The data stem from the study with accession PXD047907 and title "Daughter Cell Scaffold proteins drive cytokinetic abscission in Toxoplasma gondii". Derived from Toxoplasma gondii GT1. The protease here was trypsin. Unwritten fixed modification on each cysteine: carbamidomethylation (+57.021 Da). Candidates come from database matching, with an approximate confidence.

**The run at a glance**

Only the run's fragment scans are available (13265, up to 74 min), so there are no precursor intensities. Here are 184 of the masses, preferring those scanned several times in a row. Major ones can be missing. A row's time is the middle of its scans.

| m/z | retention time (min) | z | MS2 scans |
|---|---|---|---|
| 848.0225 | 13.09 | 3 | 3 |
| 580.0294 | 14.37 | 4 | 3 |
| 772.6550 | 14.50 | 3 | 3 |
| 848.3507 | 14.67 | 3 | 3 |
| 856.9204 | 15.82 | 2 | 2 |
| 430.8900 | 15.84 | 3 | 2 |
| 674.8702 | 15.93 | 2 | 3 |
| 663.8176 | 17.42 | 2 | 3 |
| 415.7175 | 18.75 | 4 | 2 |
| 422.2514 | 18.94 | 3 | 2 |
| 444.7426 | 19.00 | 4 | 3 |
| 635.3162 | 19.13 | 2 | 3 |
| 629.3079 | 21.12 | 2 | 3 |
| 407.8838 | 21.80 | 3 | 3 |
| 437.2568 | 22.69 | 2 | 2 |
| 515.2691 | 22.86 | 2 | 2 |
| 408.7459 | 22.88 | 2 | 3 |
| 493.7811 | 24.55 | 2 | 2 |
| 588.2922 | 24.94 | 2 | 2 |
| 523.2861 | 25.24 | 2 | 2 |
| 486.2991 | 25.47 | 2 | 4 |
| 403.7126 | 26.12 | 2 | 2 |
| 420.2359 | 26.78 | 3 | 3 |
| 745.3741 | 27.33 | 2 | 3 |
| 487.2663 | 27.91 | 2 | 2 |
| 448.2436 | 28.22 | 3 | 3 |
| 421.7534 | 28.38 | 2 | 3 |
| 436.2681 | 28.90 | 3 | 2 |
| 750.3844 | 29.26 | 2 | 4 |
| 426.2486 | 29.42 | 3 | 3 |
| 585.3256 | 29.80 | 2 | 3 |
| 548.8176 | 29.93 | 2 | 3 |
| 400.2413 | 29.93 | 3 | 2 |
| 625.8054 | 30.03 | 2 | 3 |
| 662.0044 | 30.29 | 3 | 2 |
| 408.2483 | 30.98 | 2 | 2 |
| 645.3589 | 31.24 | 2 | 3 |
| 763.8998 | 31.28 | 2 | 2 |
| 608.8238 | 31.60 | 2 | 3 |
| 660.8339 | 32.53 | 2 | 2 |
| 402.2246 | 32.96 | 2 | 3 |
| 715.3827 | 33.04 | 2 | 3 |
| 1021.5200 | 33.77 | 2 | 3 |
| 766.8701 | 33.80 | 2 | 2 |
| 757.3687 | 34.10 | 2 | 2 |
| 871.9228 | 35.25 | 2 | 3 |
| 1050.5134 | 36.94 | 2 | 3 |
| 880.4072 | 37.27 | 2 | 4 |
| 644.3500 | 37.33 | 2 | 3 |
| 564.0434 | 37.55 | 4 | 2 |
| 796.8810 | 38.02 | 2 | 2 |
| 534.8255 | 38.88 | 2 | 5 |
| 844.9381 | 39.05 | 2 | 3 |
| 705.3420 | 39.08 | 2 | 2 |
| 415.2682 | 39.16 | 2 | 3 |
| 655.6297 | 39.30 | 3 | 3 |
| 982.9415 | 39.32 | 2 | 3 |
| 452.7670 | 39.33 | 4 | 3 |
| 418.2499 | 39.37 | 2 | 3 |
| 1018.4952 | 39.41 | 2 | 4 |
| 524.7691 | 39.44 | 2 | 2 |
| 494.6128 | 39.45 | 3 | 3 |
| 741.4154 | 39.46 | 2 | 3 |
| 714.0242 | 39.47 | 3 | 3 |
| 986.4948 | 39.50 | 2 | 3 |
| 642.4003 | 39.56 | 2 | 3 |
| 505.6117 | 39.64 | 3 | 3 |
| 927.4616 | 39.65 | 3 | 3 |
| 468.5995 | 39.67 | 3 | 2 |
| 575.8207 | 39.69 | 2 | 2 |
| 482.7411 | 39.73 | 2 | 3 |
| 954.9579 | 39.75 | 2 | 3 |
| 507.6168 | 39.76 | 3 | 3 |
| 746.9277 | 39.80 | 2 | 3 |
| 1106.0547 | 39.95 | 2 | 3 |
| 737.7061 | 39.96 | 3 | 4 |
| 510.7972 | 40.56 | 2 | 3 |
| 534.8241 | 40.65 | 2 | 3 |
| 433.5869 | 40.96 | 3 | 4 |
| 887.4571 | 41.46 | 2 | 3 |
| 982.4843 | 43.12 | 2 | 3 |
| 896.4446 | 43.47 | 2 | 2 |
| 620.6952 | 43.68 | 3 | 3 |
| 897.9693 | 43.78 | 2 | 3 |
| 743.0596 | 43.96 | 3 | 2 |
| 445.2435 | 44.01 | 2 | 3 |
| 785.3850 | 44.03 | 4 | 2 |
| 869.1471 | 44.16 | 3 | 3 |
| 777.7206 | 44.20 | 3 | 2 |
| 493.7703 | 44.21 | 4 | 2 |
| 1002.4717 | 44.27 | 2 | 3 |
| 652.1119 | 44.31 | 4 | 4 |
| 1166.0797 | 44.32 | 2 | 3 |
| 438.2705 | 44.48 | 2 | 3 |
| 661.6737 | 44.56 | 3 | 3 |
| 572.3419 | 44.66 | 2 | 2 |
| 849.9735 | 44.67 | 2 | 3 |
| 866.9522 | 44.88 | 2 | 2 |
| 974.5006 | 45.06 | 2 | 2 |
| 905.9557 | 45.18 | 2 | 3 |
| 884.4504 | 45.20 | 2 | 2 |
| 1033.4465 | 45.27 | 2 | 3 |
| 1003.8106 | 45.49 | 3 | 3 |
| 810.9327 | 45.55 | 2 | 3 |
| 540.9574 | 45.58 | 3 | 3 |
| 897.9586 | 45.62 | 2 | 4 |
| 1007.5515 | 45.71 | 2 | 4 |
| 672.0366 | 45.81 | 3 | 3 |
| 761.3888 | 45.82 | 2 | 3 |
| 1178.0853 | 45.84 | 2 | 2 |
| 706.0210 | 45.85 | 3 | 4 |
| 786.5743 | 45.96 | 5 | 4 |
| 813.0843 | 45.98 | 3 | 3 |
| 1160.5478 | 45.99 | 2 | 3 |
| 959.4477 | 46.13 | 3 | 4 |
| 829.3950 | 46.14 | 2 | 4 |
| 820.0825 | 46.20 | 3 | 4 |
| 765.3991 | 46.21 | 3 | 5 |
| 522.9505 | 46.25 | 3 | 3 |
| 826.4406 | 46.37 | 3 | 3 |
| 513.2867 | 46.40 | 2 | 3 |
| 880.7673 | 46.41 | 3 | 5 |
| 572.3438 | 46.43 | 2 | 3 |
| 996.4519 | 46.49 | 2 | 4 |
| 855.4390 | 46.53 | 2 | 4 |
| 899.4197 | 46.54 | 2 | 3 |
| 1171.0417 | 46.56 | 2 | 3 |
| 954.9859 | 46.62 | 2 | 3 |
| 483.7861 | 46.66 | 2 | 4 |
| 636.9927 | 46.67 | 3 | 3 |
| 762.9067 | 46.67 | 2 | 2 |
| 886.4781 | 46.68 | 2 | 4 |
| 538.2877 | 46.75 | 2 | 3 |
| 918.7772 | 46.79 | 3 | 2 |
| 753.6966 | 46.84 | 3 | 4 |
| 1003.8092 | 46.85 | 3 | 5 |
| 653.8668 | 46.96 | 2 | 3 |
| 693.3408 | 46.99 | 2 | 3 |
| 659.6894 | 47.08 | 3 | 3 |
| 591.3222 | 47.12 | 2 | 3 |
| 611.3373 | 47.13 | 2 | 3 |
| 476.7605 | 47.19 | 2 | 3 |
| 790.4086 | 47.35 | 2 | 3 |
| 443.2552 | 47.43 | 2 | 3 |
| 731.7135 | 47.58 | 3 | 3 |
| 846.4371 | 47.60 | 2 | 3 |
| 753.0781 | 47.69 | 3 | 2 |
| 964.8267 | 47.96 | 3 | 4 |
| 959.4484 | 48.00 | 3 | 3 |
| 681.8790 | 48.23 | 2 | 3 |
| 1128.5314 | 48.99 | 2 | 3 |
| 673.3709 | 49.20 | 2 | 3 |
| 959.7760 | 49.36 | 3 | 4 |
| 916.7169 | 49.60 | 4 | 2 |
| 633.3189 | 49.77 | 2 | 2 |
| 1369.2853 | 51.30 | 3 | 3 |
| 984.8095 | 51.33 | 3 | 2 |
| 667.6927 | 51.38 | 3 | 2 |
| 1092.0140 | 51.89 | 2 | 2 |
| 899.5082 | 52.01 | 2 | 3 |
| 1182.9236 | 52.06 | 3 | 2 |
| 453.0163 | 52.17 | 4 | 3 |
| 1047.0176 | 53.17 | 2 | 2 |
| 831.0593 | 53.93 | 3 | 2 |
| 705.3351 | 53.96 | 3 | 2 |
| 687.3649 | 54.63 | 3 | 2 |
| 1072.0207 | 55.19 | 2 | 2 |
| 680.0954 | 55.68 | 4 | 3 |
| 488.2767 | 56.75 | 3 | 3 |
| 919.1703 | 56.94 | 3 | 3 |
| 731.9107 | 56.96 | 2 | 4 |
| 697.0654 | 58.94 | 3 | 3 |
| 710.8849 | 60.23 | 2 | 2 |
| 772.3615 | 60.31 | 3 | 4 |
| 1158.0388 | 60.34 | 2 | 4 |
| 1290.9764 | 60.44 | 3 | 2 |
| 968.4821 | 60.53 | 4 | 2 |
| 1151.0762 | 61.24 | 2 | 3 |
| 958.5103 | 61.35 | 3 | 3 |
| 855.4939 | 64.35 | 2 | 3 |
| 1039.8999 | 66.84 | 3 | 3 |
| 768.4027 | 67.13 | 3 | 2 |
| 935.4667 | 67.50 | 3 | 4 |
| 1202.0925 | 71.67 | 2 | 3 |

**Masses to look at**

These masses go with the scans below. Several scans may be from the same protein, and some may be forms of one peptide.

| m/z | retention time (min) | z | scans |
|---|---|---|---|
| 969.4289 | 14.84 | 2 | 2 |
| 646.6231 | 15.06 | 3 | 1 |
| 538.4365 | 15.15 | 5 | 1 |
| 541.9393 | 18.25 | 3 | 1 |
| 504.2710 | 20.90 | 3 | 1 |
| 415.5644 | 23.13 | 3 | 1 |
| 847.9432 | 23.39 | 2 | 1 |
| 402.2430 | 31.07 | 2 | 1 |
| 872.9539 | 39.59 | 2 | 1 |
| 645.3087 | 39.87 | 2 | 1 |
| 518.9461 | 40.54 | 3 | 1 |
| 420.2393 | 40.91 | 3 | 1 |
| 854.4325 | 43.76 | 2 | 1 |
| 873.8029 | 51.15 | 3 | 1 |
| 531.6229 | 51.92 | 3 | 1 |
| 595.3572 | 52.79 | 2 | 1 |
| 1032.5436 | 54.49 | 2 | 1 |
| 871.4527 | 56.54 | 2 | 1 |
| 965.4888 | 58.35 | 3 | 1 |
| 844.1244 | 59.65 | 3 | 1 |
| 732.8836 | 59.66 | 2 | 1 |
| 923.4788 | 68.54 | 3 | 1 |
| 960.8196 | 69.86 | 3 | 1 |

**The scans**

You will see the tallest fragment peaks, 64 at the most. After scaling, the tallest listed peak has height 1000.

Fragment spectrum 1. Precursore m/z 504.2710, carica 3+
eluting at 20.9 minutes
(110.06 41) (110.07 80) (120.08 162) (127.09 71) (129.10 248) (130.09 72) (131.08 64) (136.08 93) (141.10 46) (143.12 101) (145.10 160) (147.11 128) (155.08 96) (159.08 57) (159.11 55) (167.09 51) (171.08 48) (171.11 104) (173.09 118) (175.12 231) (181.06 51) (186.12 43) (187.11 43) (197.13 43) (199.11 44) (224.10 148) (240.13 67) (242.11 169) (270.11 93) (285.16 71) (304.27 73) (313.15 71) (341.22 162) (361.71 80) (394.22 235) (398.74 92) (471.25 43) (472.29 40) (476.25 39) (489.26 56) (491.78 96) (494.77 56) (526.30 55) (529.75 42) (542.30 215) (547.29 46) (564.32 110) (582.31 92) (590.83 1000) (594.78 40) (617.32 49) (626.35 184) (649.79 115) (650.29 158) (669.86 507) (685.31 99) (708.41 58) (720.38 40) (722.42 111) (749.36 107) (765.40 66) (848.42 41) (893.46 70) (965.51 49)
Top hit: ATSAPTGEAPRPSLR
Match probability: 0.99
From: HECT-type E3 ubiquitin transferase (TGGT1_295710, S7UJ61)
Labelled peaks: y11²⁺ = 590.83 | y13²⁺ = 669.86 | y1 = 175.12 | y10²⁺ = 542.30 | y12²⁺ = 626.35 | b3-H2O = 242.11 | a2 = 145.10 | b2 = 173.09 | int PT-CO = 171.11 | b2-H2O = 155.08 | y9²⁺ = 491.78 | y7²⁺ = 398.74 | y11-NH3²⁺ = 582.31 | b4-H2O = 313.15 | int SA-CO = 131.08 | y6-NH3 = 708.41 | int SA = 159.08 | y9-NH3 = 965.51 | int PT = 199.11 | y4 = 472.29 | y14²⁺ = 720.38

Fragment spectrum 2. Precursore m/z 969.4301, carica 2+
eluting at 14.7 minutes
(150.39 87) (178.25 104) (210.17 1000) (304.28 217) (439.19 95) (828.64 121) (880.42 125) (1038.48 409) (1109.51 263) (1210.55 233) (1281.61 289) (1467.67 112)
Top hit: GNN[+0.9840]GGAGGAATAGTSSQTGASSR
Match probability: 0.50
Alternative assignments: GN[+0.9840]NGGAGGAATAGTSSQTGASSR (0.10)
From: HECT-type E3 ubiquitin transferase (TGGT1_295710, S7UJ61), if the peptide is right
Labelled peaks for the leading candidate: y11 = 1038.48 | y14 = 1281.61 | y12 = 1109.51 | y13 = 1210.55 | y9 = 880.42

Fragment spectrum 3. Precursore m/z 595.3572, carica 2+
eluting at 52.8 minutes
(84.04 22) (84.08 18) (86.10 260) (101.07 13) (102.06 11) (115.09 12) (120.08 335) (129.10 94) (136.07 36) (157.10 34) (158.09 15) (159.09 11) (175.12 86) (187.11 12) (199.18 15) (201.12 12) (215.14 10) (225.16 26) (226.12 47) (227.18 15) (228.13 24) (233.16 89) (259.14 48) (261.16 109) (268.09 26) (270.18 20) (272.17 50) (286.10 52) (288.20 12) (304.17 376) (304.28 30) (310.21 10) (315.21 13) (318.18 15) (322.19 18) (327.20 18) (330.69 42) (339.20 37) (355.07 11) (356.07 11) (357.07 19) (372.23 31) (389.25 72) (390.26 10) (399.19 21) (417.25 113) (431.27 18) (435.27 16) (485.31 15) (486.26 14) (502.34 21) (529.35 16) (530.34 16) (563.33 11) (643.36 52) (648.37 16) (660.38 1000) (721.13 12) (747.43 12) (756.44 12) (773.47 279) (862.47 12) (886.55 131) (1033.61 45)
Top hit: GVFLIPQLFR
Match probability: 0.99
From: HECT-type E3 ubiquitin transferase (TGGT1_295710, S7UJ61)
Labelled peaks: y5 = 660.38 | b3 = 304.17 | immonium F = 120.08 | y6 = 773.47 | immonium L/I = 86.10 | y7 = 886.55 | b4 = 417.25 | int FL = 261.16 | a2 = 129.10 | int FL-CO = 233.16 | y1 = 175.12 | a4 = 389.25 | y5-NH3 = 643.36 | int PQ = 226.12 | y8 = 1033.61 | y5²⁺ = 330.69 | int IPQ = 339.20 | b2 = 157.10 | immonium Q-NH3 = 84.04 | y2 = 322.19 | y3 = 435.27 | y1-NH3 = 158.09 | int LI = 227.18 | int LI-CO = 199.18 | immonium Q = 101.07 | y6-NH3 = 756.44 | y4 = 563.33

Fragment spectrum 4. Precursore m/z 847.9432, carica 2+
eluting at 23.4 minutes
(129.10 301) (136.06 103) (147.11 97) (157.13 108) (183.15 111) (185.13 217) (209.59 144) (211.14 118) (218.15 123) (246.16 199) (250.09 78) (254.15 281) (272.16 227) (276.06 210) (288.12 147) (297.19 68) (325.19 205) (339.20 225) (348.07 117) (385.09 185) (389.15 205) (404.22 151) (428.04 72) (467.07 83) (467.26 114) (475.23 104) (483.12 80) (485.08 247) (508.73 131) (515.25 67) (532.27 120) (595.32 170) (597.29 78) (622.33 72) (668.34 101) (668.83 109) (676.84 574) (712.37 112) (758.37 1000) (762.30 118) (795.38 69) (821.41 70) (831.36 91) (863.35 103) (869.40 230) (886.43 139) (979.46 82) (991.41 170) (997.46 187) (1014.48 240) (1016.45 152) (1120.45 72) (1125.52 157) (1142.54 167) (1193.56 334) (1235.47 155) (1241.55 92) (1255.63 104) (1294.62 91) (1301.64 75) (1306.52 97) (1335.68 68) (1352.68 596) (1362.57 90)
Top hit: LASAPLQQQPEQGEAK
Match probability: 0.99
From: HECT-type E3 ubiquitin transferase (TGGT1_295710, S7UJ61)
Labelled peaks: y7 = 758.37 | y12 = 1352.68 | y12²⁺ = 676.84 | y1-H2O = 129.10 | b3-H2O = 254.15 | y9 = 1014.48 | y8-NH3 = 869.40 | b3 = 272.16 | int PLQ = 339.20 | b2 = 185.13 | b4-H2O = 325.19 | y9-NH3 = 997.46 | int PLQQQ = 595.32 | y10 = 1142.54 | y10-NH3 = 1125.52 | y4 = 404.22 | y8 = 886.43 | y2 = 218.15 | y5 = 532.27 | int PL = 211.14 | int PLQQ = 467.26 | y13²⁺ = 712.37 | int PL-CO = 183.15 | y12-NH3²⁺ iso1 = 668.83 | a2 = 157.13 | y11 = 1255.63 | y12-NH3²⁺ = 668.34 | y1 = 147.11 | y5-NH3 = 515.25

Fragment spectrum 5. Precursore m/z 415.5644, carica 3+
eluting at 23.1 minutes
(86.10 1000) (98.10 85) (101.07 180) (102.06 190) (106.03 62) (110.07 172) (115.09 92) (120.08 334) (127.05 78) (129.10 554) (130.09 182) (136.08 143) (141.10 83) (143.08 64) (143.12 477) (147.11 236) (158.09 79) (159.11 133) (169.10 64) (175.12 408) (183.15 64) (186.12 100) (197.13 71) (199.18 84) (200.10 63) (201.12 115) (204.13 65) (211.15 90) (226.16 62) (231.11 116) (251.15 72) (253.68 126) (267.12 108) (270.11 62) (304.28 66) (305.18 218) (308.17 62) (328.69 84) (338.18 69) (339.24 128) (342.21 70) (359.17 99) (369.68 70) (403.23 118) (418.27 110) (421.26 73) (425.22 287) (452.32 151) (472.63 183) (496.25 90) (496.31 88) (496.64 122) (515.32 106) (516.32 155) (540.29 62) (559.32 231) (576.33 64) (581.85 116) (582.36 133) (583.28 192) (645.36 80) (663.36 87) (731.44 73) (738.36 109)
Top hit: LLHGLQSASYR
Match probability: 0.95
From: HECT-type E3 ubiquitin transferase (TGGT1_295710, S7UJ61)
Labelled peaks: immonium L/I = 86.10 | y1 = 175.12 | y3 = 425.22 | y5 = 583.28 | immonium Q = 101.07 | immonium H = 110.07 | b5-H2O = 516.32 | immonium Y = 136.08 | y4 = 496.25 | a2 = 199.18 | y1-NH3 = 158.09 | b4 = 421.26 | y2 = 338.18 | int LHG = 308.17

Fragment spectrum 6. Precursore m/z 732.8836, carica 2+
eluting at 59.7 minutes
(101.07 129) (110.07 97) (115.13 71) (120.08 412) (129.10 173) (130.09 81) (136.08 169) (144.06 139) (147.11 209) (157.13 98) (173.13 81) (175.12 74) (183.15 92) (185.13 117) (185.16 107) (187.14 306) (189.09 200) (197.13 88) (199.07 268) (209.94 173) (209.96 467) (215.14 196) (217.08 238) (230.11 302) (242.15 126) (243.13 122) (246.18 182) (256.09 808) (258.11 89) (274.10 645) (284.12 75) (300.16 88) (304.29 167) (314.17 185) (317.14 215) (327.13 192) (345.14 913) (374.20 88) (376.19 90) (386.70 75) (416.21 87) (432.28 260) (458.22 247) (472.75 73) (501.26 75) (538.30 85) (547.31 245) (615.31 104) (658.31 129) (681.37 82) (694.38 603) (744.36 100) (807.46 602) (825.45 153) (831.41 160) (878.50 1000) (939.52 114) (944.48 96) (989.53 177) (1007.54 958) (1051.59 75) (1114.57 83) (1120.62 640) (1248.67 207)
Top hit: DTGALEALFDSVVK
Match probability: 0.99
From: HECT-type E3 ubiquitin transferase (TGGT1_295710, S7UJ61)
Labelled peaks: y8 = 878.50 | y9 = 1007.54 | b4 = 345.14 | b3-H2O = 256.09 | b3 = 274.10 | y10 = 1120.62 | y6 = 694.38 | y7 = 807.46 | immonium F = 120.08 | int TGA = 230.11 | b2-H2O = 199.07 | y4 = 432.28 | b5 = 458.22 | y5 = 547.31 | b2 = 217.08 | a4 = 317.14 | y1 = 147.11 | y12 = 1248.67 | a2 = 189.09 | int LE-CO = 215.14 | b4-H2O = 327.13 | int ALE = 314.17 | y2 = 246.18 | y9-H2O = 989.53 | y1-H2O = 129.10 | b7 = 658.31 | int GAL = 242.15 | int LE = 243.13 | int AL = 185.13 | int AL-CO = 157.13 | int LFD = 376.19 | y1-NH3 = 130.09

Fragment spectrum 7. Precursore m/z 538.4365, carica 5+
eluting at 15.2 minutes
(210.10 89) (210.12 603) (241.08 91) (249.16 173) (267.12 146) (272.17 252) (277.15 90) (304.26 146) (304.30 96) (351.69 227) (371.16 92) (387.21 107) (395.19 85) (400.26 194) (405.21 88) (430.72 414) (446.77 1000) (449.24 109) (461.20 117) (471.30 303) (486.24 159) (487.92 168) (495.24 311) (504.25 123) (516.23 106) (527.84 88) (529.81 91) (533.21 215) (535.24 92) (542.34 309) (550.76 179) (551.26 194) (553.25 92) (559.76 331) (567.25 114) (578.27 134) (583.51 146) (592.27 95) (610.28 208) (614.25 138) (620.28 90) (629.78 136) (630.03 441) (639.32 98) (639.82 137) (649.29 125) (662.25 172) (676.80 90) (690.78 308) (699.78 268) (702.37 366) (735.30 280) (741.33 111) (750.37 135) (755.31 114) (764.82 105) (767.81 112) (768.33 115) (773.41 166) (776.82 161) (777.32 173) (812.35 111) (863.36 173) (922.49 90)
Top hit: GDGEERGEATHGSDATEESACAAKPR
Match probability: 0.90
From: HECT-type E3 ubiquitin transferase (TGGT1_295710, S7UJ61)
Labelled peaks: y8²⁺ = 430.72 | y6 = 702.37 | y10²⁺ = 559.76 | y9²⁺ = 495.24 | y5 = 542.34 | b14-H2O²⁺ = 690.78 | y4 = 471.30 | b15²⁺ = 735.30 | b14²⁺ = 699.78 | y2 = 272.17 | y6²⁺ = 351.69 | y11²⁺ = 610.28 | y3 = 400.26 | y10-NH3²⁺ = 551.26 | y10-H2O²⁺ = 550.76 | b16-H2O²⁺ iso1 = 777.32 | y7 = 773.41 | b16-H2O²⁺ = 776.82 | y9-H2O²⁺ = 486.24 | y7²⁺ = 387.21 | y18³⁺ = 620.28

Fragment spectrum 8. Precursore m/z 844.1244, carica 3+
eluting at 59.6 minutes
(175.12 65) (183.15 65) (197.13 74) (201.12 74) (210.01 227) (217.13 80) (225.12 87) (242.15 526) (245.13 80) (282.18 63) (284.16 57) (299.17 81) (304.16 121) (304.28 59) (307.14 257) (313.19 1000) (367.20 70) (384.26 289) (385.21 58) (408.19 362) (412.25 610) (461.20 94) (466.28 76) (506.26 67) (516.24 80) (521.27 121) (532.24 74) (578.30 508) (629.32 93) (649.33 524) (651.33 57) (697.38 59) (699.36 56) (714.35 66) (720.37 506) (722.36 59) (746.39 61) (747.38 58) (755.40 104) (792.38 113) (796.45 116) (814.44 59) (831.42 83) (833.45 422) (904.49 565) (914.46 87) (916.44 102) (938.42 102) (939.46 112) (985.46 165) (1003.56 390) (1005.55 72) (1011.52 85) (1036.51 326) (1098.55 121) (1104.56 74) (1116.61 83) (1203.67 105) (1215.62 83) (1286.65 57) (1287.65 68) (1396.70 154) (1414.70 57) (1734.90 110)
Top hit: LQAVPVSTPFTDASLVALAAGLTCK
Match probability: 0.99
From: Bifunctional lysine-specific demethylase and histidyl-hydroxylase (TGGT1_240840, S7W0G1)
Labelled peaks: b3 = 313.19 | b4 = 412.25 | y9 = 904.49 | b2 = 242.15 | y6 = 649.33 | y5 = 578.30 | y7 = 720.37 | y8 = 833.45 | y10 = 1003.56 | y3 = 408.19 | a4 = 384.26 | y2 = 307.14 | b14-H2O = 1396.70 | y4 = 521.27 | b8 = 796.45 | y17 = 1734.90 | y12 = 1203.67 | int PFTD = 461.20 | int PVSTPF = 629.32 | b2-NH3 = 225.12 | int QAV = 299.17 | int PF = 245.13 | int PF-CO = 217.13 | int SL = 201.12 | int VP = 197.13 | int PFTDA = 532.24 | int PVST = 385.21 | int PVS = 284.16

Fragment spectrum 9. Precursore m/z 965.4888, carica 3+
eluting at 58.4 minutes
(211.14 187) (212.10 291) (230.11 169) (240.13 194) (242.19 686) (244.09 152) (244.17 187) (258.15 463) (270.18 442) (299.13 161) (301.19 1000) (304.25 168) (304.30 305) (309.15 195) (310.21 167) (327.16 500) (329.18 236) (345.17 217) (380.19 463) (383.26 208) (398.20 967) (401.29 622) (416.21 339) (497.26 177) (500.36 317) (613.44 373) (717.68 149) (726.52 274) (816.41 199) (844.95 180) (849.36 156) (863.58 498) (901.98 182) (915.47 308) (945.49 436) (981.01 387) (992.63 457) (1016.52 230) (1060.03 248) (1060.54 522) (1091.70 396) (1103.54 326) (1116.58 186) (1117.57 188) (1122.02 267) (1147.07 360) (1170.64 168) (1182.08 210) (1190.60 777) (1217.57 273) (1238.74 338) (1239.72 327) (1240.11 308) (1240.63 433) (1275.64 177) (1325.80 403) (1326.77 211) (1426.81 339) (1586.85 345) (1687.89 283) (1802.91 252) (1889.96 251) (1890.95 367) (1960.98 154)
Top hit: SVASAVSSSSAASDTCTSFVEHLLVLLR
Match probability: 0.99
From: HECT-type E3 ubiquitin transferase (TGGT1_295710, S7UJ61)
Labelled peaks: b5-H2O = 398.20 | y22²⁺ = 1190.60 | y3 = 401.29 | y19²⁺ iso1 = 1060.54 | b4-H2O = 327.16 | y7 = 863.58 | b3 = 258.15 | int EHL = 380.19 | y8 = 992.63 | y16²⁺ = 945.49 | y11 = 1325.80 | y9 = 1091.70 | y17²⁺ = 981.01 | y5 = 613.44 | y16 iso1 = 1890.95 | y21²⁺ = 1147.07 | y13 = 1586.85 | b5 = 416.21 | y12 = 1426.81 | y10 = 1238.74 | y20²⁺ = 1103.54 | y4 = 500.36 | y23²⁺ = 1240.11 | int ASA-H2O = 212.10 | y14 = 1687.89 | y6 = 726.52 | y15 = 1802.91 | y16 = 1889.96 | y19²⁺ = 1060.03 | int VASA = 329.18 | y18²⁺ = 1016.52 | b4 = 345.17 | y22-NH3²⁺ = 1182.08 | b3-H2O = 240.13 | y15²⁺ = 901.98 | b6-H2O = 497.26 | y24²⁺ = 1275.64 | int ASA = 230.11 | y17 = 1960.98

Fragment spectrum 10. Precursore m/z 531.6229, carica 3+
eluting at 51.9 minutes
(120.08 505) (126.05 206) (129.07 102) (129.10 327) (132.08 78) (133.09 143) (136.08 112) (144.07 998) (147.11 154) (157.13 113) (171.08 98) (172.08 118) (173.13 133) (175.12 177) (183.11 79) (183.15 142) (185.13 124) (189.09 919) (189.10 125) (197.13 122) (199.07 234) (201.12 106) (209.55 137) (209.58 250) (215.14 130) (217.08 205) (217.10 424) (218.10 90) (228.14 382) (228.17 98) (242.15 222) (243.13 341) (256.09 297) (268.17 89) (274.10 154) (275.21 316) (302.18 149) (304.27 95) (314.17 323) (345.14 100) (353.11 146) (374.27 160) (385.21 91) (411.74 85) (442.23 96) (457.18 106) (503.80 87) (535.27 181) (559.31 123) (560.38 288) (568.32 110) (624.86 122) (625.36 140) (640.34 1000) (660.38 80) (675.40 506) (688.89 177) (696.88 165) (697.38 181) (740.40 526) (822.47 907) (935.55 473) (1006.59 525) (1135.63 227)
Relative to scan 6, the neutral mass is about 128.09 Da heavier. Recurring here: scan 6's b2, b3, b4 and y1. Moved by the same mass: that scan's y2 to 374.27 (y3 here), y4 to 560.38 (y5 here), y5 to 675.40 (y6 here), y6 to 822.47 (y7 here), y7 to 935.55 (y8 here).
Top hit: DTGALEALFDSVVKK
Match probability: 0.99
From: HECT-type E3 ubiquitin transferase (TGGT1_295710, S7UJ61)
Labelled peaks: a2 = 189.09 | y7 = 822.47 | y9 = 1006.59 | y6 = 675.40 | immonium F = 120.08 | y8 = 935.55 | int LE = 243.13 | y1-H2O = 129.10 | int ALE = 314.17 | y2 = 275.21 | b3-H2O = 256.09 | y5 = 560.38 | b2-H2O = 199.07 | y10 = 1135.63 | int GAL = 242.15 | b2 = 217.08 | y13²⁺ = 688.89 | y3 = 374.27 | b3 = 274.10 | y1 = 147.11 | y11²⁺ iso1 = 625.36 | int LE-CO = 215.14 | int AL = 185.13 | y10-H2O²⁺ = 559.31 | y11²⁺ = 624.86 | int AL-CO = 157.13 | y10²⁺ = 568.32 | int GA = 129.07 | b4 = 345.14 | int VK = 228.17 | int ALEA = 385.21 | y9²⁺ = 503.80 | y7²⁺ = 411.74 | y12²⁺ = 660.38

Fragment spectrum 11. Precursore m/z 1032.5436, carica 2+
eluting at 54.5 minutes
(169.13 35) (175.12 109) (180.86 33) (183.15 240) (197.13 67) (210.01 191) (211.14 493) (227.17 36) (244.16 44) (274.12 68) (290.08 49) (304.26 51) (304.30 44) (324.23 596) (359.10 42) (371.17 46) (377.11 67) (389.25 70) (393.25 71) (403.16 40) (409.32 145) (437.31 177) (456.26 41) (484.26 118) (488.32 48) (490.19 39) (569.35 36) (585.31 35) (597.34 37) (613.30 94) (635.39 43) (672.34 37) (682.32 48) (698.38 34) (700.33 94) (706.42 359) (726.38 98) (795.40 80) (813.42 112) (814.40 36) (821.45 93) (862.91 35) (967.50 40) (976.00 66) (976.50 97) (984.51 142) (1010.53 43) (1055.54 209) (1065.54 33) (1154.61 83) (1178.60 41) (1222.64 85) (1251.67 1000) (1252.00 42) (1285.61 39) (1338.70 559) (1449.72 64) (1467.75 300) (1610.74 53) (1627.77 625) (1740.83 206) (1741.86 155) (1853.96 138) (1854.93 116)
Top hit: LPLLCESPVAYDAFVLTR
Match probability: 0.99
From: HECT-type E3 ubiquitin transferase (TGGT1_295710, S7UJ61)
Labelled peaks: y11 = 1251.67 | y14 = 1627.77 | b3 = 324.23 | y12 = 1338.70 | b2 = 211.14 | y6 = 706.42 | y13 = 1467.75 | a2 = 183.15 | y9 = 1055.54 | b4 = 437.31 | a4 = 409.32 | y8 = 984.51 | y16 = 1853.96 | int PLLC = 484.26 | b7 = 813.42 | y1 = 175.12 | b6 = 726.38 | y17²⁺ iso1 = 976.50 | int PLLCES = 700.33 | int PLLCE = 613.30 | y7 = 821.45 | y10 = 1154.61 | b7-H2O = 795.40 | y3 = 389.25 | int LC = 274.12 | int PV = 197.13 | int CES = 377.11 | y17²⁺ = 976.00 | y13-H2O = 1449.72 | y14-NH3 = 1610.74 | int CE = 290.08 | y4 = 488.32 | y5 = 635.39 | int CES-H2O = 359.10 | int LCE = 403.16 | int LCES = 490.19 | b5 = 597.34 | int LL = 227.17 | y14²⁺ = 814.40 | int PV-CO = 169.13

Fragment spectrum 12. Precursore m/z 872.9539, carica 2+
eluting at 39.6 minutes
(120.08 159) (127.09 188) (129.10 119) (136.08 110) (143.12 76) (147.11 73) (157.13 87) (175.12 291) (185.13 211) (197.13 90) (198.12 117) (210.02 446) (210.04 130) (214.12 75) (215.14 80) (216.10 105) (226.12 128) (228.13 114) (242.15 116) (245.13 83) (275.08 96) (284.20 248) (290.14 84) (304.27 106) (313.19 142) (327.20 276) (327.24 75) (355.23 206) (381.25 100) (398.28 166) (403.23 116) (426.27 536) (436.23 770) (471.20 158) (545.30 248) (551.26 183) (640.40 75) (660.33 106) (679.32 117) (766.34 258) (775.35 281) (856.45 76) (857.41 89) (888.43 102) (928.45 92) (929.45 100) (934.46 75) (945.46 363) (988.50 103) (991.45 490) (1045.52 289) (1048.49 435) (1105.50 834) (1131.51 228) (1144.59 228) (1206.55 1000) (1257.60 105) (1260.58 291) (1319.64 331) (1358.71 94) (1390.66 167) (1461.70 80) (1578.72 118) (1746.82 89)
Top hit: ALVAAITGGPGASGAN[+0.9840]GFGR
Match probability: 0.99
From: HECT-type E3 ubiquitin transferase (TGGT1_295710, S7UJ61)
Labelled peaks: y14 = 1206.55 | y13 = 1105.50 | y4 = 436.23 | b5 = 426.27 | y11 = 991.45 | y12 = 1048.49 | y15 = 1319.64 | y1 = 175.12 | y8 = 766.34 | b3 = 284.20 | b2 = 185.13 | b4 = 355.23 | y5 = 551.26 | y16 = 1390.66 | a5 = 398.28 | immonium F = 120.08 | int PGA = 226.12 | y7 = 679.32 | int VAA = 242.15 | y15²⁺ = 660.33 | int TGG = 216.10 | int IT-H2O = 197.13 | a2 = 157.13 | int IT = 215.14 | y17 = 1461.70 | b7 = 640.40 | a4 = 327.24

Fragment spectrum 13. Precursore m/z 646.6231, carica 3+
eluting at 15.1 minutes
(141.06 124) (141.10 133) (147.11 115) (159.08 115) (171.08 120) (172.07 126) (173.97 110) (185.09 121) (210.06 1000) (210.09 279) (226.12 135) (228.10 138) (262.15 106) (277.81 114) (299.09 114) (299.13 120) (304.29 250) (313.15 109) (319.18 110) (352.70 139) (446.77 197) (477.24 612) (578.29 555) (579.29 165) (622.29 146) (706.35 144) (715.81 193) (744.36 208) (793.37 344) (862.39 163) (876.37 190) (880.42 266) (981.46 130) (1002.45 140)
Top hit: GNN[+0.9840]GGAGGAATAGTSSQTGASSR
Match probability: 0.85
From: HECT-type E3 ubiquitin transferase (TGGT1_295710, S7UJ61)
Labelled peaks: y5 = 477.24 | y6 = 578.29 | y8 = 793.37 | y9 = 880.42 | y7 = 706.35 | y10 = 981.46 | b2 = 172.07 | y2 = 262.15

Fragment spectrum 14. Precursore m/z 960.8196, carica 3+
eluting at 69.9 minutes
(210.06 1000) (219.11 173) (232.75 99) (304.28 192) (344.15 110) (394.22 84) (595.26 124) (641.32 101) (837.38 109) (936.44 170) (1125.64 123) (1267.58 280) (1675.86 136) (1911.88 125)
Top hit: AFVPSDELVLAVLETSCIVLENCSSK
Match probability: 0.60
From: HECT-type E3 ubiquitin transferase (TGGT1_295710, S7UJ61), if the peptide is right
Labelled peaks: b2 = 219.11 | y8 = 936.44 | y5 = 595.26 | y7 = 837.38

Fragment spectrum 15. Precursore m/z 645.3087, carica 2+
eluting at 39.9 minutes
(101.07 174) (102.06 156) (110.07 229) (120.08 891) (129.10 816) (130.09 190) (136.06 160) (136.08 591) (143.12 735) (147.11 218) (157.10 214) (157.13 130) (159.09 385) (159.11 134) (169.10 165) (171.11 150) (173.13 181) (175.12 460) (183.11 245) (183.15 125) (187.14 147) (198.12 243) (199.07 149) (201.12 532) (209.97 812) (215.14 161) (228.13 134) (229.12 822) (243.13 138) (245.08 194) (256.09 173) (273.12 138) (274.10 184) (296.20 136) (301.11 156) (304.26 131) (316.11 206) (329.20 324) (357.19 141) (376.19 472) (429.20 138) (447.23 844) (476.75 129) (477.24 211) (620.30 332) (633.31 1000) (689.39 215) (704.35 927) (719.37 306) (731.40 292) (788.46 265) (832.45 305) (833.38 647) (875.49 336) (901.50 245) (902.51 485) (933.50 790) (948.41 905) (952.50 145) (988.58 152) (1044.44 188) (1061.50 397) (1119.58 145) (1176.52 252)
Top hit: LDLDEAWAGGSR
Match probability: 0.99
From: HECT-type E3 ubiquitin transferase (TGGT1_295710, S7UJ61)
Labelled peaks: y6 = 633.31 | y7 = 704.35 | y9 = 948.41 | y5 = 447.23 | b2 = 229.12 | y8 = 833.38 | a2 = 201.12 | y4 = 376.19 | y1 = 175.12 | y10 = 1061.50 | immonium W = 159.09 | y11 = 1176.52 | int DEA = 316.11 | immonium E = 102.06 | int LDEA = 429.20 | int AGGS = 273.12

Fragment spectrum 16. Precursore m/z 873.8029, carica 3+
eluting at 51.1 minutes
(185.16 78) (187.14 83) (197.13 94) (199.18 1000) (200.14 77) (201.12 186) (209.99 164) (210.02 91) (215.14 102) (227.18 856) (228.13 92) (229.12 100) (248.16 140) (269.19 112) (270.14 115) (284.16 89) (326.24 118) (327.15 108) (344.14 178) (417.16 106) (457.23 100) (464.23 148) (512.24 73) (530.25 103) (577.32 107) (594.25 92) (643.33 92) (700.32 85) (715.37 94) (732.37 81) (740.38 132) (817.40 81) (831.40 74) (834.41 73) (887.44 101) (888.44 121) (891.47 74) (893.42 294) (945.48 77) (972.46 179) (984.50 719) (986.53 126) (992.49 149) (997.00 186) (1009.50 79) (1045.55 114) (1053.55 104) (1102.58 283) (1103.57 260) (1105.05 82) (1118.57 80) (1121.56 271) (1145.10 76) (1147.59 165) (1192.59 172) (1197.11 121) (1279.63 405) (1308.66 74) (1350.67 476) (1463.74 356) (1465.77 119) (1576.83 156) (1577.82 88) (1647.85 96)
Top hit: LIVSTLSEEALLASAHPFYLSETK
Match probability: 0.99
From: HECT-type E3 ubiquitin transferase (TGGT1_295710, S7UJ61)
Labelled peaks: a2 = 199.18 | b2 = 227.18 | y8 = 984.50 | y12 = 1350.67 | y11 = 1279.63 | y13 = 1463.74 | y9 = 1121.56 | y18²⁺ = 997.00 | int LS = 201.12 | y10 = 1192.59 | y21²⁺ = 1147.59 | y14 = 1576.83 | y4 = 464.23 | y2 = 248.16 | y6 = 740.38 | y22²⁺ = 1197.11 | b3 = 326.24 | y5 = 577.32 | int SEEA = 417.16 | y19²⁺ = 1053.55 | int TL = 215.14 | y7 = 887.44 | y15 = 1647.85 | int TL-H2O = 197.13 | int TL-CO = 187.14 | y13²⁺ = 732.37

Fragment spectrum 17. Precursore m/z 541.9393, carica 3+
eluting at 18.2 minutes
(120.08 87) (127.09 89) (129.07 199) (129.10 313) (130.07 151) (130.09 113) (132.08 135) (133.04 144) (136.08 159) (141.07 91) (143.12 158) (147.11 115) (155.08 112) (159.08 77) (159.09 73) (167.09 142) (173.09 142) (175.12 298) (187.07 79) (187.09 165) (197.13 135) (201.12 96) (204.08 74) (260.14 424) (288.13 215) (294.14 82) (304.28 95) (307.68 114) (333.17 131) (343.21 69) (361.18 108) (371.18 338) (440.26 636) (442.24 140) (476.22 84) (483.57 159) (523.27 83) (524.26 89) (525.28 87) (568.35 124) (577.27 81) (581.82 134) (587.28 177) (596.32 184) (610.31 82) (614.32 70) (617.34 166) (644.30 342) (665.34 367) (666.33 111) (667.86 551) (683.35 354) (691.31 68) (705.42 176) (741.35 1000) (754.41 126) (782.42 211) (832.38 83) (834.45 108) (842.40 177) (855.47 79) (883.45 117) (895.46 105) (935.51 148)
Top hit: RSPPSASVTPGPEGER
Match probability: 0.99
From: HECT-type E3 ubiquitin transferase (TGGT1_295710, S7UJ61)
Labelled peaks: y7 = 741.35 | b7-H2O = 665.34 | b7 = 683.35 | y6 = 644.30 | y7²⁺ = 371.18 | y1 = 175.12 | b8 = 782.42 | b6 = 596.32 | y8 = 842.40 | y5 = 587.28 | b9²⁺ = 442.24 | b7-H2O²⁺ = 333.17 | b9 = 883.45 | y3 = 361.18 | b5 = 525.28 | y5²⁺ = 294.14 | a9 = 855.47

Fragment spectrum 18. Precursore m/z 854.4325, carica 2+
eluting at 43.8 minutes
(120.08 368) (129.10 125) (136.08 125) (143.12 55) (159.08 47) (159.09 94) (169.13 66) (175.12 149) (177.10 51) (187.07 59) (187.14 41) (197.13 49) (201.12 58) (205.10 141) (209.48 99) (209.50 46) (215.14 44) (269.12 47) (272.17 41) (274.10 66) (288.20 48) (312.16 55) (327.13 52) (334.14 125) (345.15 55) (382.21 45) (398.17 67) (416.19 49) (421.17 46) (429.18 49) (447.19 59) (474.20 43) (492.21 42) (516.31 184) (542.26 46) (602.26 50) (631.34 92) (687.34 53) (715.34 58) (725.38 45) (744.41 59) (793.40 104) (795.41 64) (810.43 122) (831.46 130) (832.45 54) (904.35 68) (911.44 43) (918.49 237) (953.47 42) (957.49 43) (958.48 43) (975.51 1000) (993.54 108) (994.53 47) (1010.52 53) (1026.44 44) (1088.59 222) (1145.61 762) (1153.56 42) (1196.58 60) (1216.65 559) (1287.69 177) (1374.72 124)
Top hit: FGESAAGLGSSLDEVLR
Match probability: 0.99
From: HECT-type E3 ubiquitin transferase (TGGT1_295710, S7UJ61)
Labelled peaks: y9 = 975.51 | y11 = 1145.61 | y12 = 1216.65 | immonium F = 120.08 | y8 = 918.49 | y10 = 1088.59 | y4 = 516.31 | y13 = 1287.69 | y1 = 175.12 | b2 = 205.10 | y7 = 831.46 | b3 = 334.14 | y14 = 1374.72 | y5 = 631.34 | int GE = 187.07 | b8-H2O = 715.34 | int SL = 201.12 | a2 = 177.10 | b7-H2O = 602.26 | y2 = 288.20 | int SA = 159.08 | b4 = 421.17 | y9-H2O = 957.49 | b5-H2O = 474.20 | y9-NH3 = 958.48 | b5 = 492.21

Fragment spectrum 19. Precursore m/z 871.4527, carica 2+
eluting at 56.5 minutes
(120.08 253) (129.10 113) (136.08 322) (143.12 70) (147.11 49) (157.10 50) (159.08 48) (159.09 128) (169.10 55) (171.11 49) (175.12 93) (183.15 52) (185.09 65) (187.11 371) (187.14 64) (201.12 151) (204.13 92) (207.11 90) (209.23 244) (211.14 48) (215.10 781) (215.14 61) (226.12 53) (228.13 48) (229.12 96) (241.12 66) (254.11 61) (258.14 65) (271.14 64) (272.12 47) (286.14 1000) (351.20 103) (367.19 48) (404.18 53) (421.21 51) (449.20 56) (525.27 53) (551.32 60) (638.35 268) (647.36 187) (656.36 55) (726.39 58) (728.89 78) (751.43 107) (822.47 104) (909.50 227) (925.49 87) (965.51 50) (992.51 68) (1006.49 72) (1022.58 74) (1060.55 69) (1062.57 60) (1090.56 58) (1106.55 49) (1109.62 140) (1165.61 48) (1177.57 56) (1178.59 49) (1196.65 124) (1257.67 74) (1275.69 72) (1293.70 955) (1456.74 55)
Top hit: DVAYPSSLSAISSLFGK
Match probability: 0.99
From: HECT-type E3 ubiquitin transferase (TGGT1_295710, S7UJ61)
Labelled peaks: b3 = 286.14 | y13 = 1293.70 | b2 = 215.10 | a2 = 187.11 | immonium Y = 136.08 | y6 = 638.35 | immonium F = 120.08 | y9 = 909.50 | y13²⁺ = 647.36 | int SL = 201.12 | y11 = 1109.62 | y12 = 1196.65 | y1-H2O = 129.10 | y7 = 751.43 | y8 = 822.47 | y3 = 351.20 | y2 = 204.13 | y14²⁺ = 728.89 | y13-H2O = 1275.69 | int VA-CO = 143.12 | int PS = 185.09 | a3 = 258.14 | int PSS-H2O = 254.11 | y5 = 551.32 | b4 = 449.20 | a4 = 421.21 | int PS-CO = 157.10 | y1 = 147.11 | int VA = 171.11 | int SA = 159.08 | int PSS = 272.12

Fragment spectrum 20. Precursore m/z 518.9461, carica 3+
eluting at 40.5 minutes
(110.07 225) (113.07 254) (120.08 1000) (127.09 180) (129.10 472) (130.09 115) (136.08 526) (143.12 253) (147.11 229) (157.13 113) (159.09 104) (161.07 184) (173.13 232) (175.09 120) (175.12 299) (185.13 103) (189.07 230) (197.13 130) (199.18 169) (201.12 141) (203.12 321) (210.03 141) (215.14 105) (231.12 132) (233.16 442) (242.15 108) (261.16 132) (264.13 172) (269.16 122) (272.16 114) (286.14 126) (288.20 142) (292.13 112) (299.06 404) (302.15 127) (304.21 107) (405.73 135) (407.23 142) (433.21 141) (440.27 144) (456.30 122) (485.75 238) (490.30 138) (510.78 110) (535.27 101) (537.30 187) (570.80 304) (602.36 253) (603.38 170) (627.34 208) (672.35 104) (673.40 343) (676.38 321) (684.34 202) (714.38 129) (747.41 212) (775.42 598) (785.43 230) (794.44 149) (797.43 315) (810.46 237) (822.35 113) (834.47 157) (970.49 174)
Top hit: GMLLAVCHAAAALTR
Match probability: 0.99
From: HECT-type E3 ubiquitin transferase (TGGT1_295710, S7UJ61)
Labelled peaks: y7 = 673.40 | y11²⁺ = 570.80 | y1 = 175.12 | y6 = 602.36 | y9²⁺ = 485.75 | y8 = 810.46 | b2 = 189.07 | immonium H = 110.07 | y12²⁺ = 627.34 | a2 = 161.07 | y9 = 970.49 | y8²⁺ = 405.73 | b3 = 302.15

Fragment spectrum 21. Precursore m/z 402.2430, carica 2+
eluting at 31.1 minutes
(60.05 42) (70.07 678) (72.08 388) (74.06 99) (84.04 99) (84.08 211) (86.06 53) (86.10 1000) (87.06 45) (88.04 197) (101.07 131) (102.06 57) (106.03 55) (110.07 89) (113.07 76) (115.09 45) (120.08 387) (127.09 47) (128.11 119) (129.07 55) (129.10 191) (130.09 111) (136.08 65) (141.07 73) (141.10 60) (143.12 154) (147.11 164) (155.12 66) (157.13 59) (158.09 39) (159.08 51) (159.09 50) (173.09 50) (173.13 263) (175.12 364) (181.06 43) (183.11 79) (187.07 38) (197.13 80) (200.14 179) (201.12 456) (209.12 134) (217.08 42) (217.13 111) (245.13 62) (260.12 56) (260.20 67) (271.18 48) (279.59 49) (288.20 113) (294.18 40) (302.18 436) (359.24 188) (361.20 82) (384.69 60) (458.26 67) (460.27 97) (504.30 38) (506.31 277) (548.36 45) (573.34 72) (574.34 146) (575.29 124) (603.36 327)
Top hit: VTPFALR
Match probability: 0.75
From: HECT-type E3 ubiquitin transferase (TGGT1_295710, S7UJ61), if the peptide is right
Labelled peaks: immonium L/I = 86.10 | immonium P = 70.07 | b2 = 201.12 | y5²⁺ = 302.18 | immonium V = 72.08 | immonium F = 120.08 | y1 = 175.12 | y5 = 603.36 | y4 = 506.31 | a2 = 173.13 | y3 = 359.24 | y2 = 288.20 | int PF-CO = 217.13 | immonium T = 74.06 | b2-H2O = 183.11 | int PF = 245.13 | y2-NH3 = 271.18 | y1-NH3 = 158.09

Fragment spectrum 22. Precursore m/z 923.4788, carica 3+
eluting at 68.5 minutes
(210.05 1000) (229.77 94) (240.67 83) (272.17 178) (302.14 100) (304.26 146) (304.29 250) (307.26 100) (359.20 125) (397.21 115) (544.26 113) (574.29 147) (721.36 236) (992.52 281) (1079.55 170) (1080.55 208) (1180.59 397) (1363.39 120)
Top hit: EATLEYPINVLMTLTSGTLFQSSPR
Match probability: 0.90
From: HECT-type E3 ubiquitin transferase (TGGT1_295710, S7UJ61)
Labelled peaks: y11 = 1180.59 | y9 = 992.52 | y6 = 721.36 | y10 iso1 = 1080.55 | y2 = 272.17 | y10 = 1079.55 | y5 = 574.29 | y3 = 359.20 | b4-H2O = 397.21 | b5 = 544.26 | b3 = 302.14

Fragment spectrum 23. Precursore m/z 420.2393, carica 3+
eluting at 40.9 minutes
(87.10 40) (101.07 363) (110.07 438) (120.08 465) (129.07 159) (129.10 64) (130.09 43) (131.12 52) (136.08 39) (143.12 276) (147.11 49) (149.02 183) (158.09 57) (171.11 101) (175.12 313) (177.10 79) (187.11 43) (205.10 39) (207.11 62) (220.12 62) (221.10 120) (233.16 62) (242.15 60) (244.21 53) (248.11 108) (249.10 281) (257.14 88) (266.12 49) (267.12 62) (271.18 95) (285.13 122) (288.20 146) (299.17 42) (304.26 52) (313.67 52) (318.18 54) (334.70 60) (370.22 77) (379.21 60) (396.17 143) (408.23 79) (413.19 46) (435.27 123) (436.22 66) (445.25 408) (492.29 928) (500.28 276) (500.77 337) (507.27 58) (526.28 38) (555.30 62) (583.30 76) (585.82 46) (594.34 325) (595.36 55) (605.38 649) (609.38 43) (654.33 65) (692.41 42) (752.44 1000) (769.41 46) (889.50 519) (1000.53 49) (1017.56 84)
Top hit: AGLQHFLGFIR
Match probability: 0.99
From: HECT-type E3 ubiquitin transferase (TGGT1_295710, S7UJ61)
Labelled peaks: y6 = 752.44 | y4 = 492.29 | y5 = 605.38 | y7 = 889.50 | immonium F = 120.08 | immonium H = 110.07 | y7²⁺ = 445.25 | a2 = 101.07 | y8-NH3²⁺ = 500.77 | y10²⁺ = 594.34 | y1 = 175.12 | int GL-CO = 143.12 | b2 = 129.07 | y2 = 288.20 | y3 = 435.27 | int HF = 285.13 | int GL = 171.11 | y2-NH3 = 271.18 | int HF-CO = 257.14 | y8 = 1017.56 | int GF-CO = 177.10 | b6 = 654.33 | int LQH = 379.21 | b3 = 242.15 | y1-NH3 = 158.09 | int FLG = 318.18 | y8-NH3 = 1000.53 | int QH = 266.12 | int QHF = 413.19 | y10-NH3²⁺ = 585.82 | int GLQ = 299.17 | int GF = 205.10 | int LQHF = 526.28

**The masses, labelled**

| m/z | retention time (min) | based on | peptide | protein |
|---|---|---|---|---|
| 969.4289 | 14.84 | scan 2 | GNN[+0.9840]GGAGGAATAGTSSQTGASSR (only a guess) | HECT-type E3 ubiquitin transferase (S7UJ61), if the peptide is right |
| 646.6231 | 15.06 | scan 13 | GNN[+0.9840]GGAGGAATAGTSSQTGASSR | HECT-type E3 ubiquitin transferase (S7UJ61) |
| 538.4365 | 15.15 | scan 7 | GDGEERGEATHGSDATEESACAAKPR | HECT-type E3 ubiquitin transferase (S7UJ61) |
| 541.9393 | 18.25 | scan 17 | RSPPSASVTPGPEGER | HECT-type E3 ubiquitin transferase (S7UJ61) |
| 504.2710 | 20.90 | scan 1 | ATSAPTGEAPRPSLR | HECT-type E3 ubiquitin transferase (S7UJ61) |
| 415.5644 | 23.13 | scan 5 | LLHGLQSASYR | HECT-type E3 ubiquitin transferase (S7UJ61) |
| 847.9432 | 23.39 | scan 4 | LASAPLQQQPEQGEAK | HECT-type E3 ubiquitin transferase (S7UJ61) |
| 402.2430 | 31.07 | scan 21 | VTPFALR (uncertain) | HECT-type E3 ubiquitin transferase (S7UJ61), if the peptide is right |
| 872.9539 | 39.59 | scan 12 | ALVAAITGGPGASGAN[+0.9840]GFGR | HECT-type E3 ubiquitin transferase (S7UJ61) |
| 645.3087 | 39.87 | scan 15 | LDLDEAWAGGSR | HECT-type E3 ubiquitin transferase (S7UJ61) |
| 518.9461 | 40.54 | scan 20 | GMLLAVCHAAAALTR | HECT-type E3 ubiquitin transferase (S7UJ61) |
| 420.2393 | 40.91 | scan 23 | AGLQHFLGFIR | HECT-type E3 ubiquitin transferase (S7UJ61) |
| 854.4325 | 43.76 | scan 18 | FGESAAGLGSSLDEVLR | HECT-type E3 ubiquitin transferase (S7UJ61) |
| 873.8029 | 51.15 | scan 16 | LIVSTLSEEALLASAHPFYLSETK | HECT-type E3 ubiquitin transferase (S7UJ61) |
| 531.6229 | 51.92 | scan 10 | DTGALEALFDSVVKK | HECT-type E3 ubiquitin transferase (S7UJ61) |
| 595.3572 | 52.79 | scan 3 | GVFLIPQLFR | HECT-type E3 ubiquitin transferase (S7UJ61) |
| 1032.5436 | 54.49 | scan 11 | LPLLCESPVAYDAFVLTR | HECT-type E3 ubiquitin transferase (S7UJ61) |
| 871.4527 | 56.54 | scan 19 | DVAYPSSLSAISSLFGK | HECT-type E3 ubiquitin transferase (S7UJ61) |
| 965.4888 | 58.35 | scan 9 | SVASAVSSSSAASDTCTSFVEHLLVLLR | HECT-type E3 ubiquitin transferase (S7UJ61) |
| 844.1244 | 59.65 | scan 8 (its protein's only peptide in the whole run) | LQAVPVSTPFTDASLVALAAGLTCK | Bifunctional lysine-specific demethylase and histidyl-hydroxylase (S7W0G1) (rests on one peptide) |
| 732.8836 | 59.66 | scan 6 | DTGALEALFDSVVK | HECT-type E3 ubiquitin transferase (S7UJ61) |
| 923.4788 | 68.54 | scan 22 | EATLEYPINVLMTLTSGTLFQSSPR | HECT-type E3 ubiquitin transferase (S7UJ61) |
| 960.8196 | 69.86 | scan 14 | AFVPSDELVLAVLETSCIVLENCSSK (uncertain) | HECT-type E3 ubiquitin transferase (S7UJ61), if the peptide is right |

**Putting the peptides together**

- Scans 1, 3, 4, 5, 6, 7, 9, 10, 11, 12, 13, 15, 16, 17, 18, 19, 20, 22 and 23: 19 peptides of HECT-type E3 ubiquitin transferase (TGGT1_295710, S7UJ61). These scans cover residues 178-195, 400-414, 431-441, 1147-1191, 2022-2036, 2507-2526, 2569-2580, 2878-2892, 2977-3010, 3635-3650, 3836-3851, 6040-6073, 6651-6667, 6752-6777 and 7013-7037 of its 8007 residues. Scans 2, 14 and 21 may belong here too.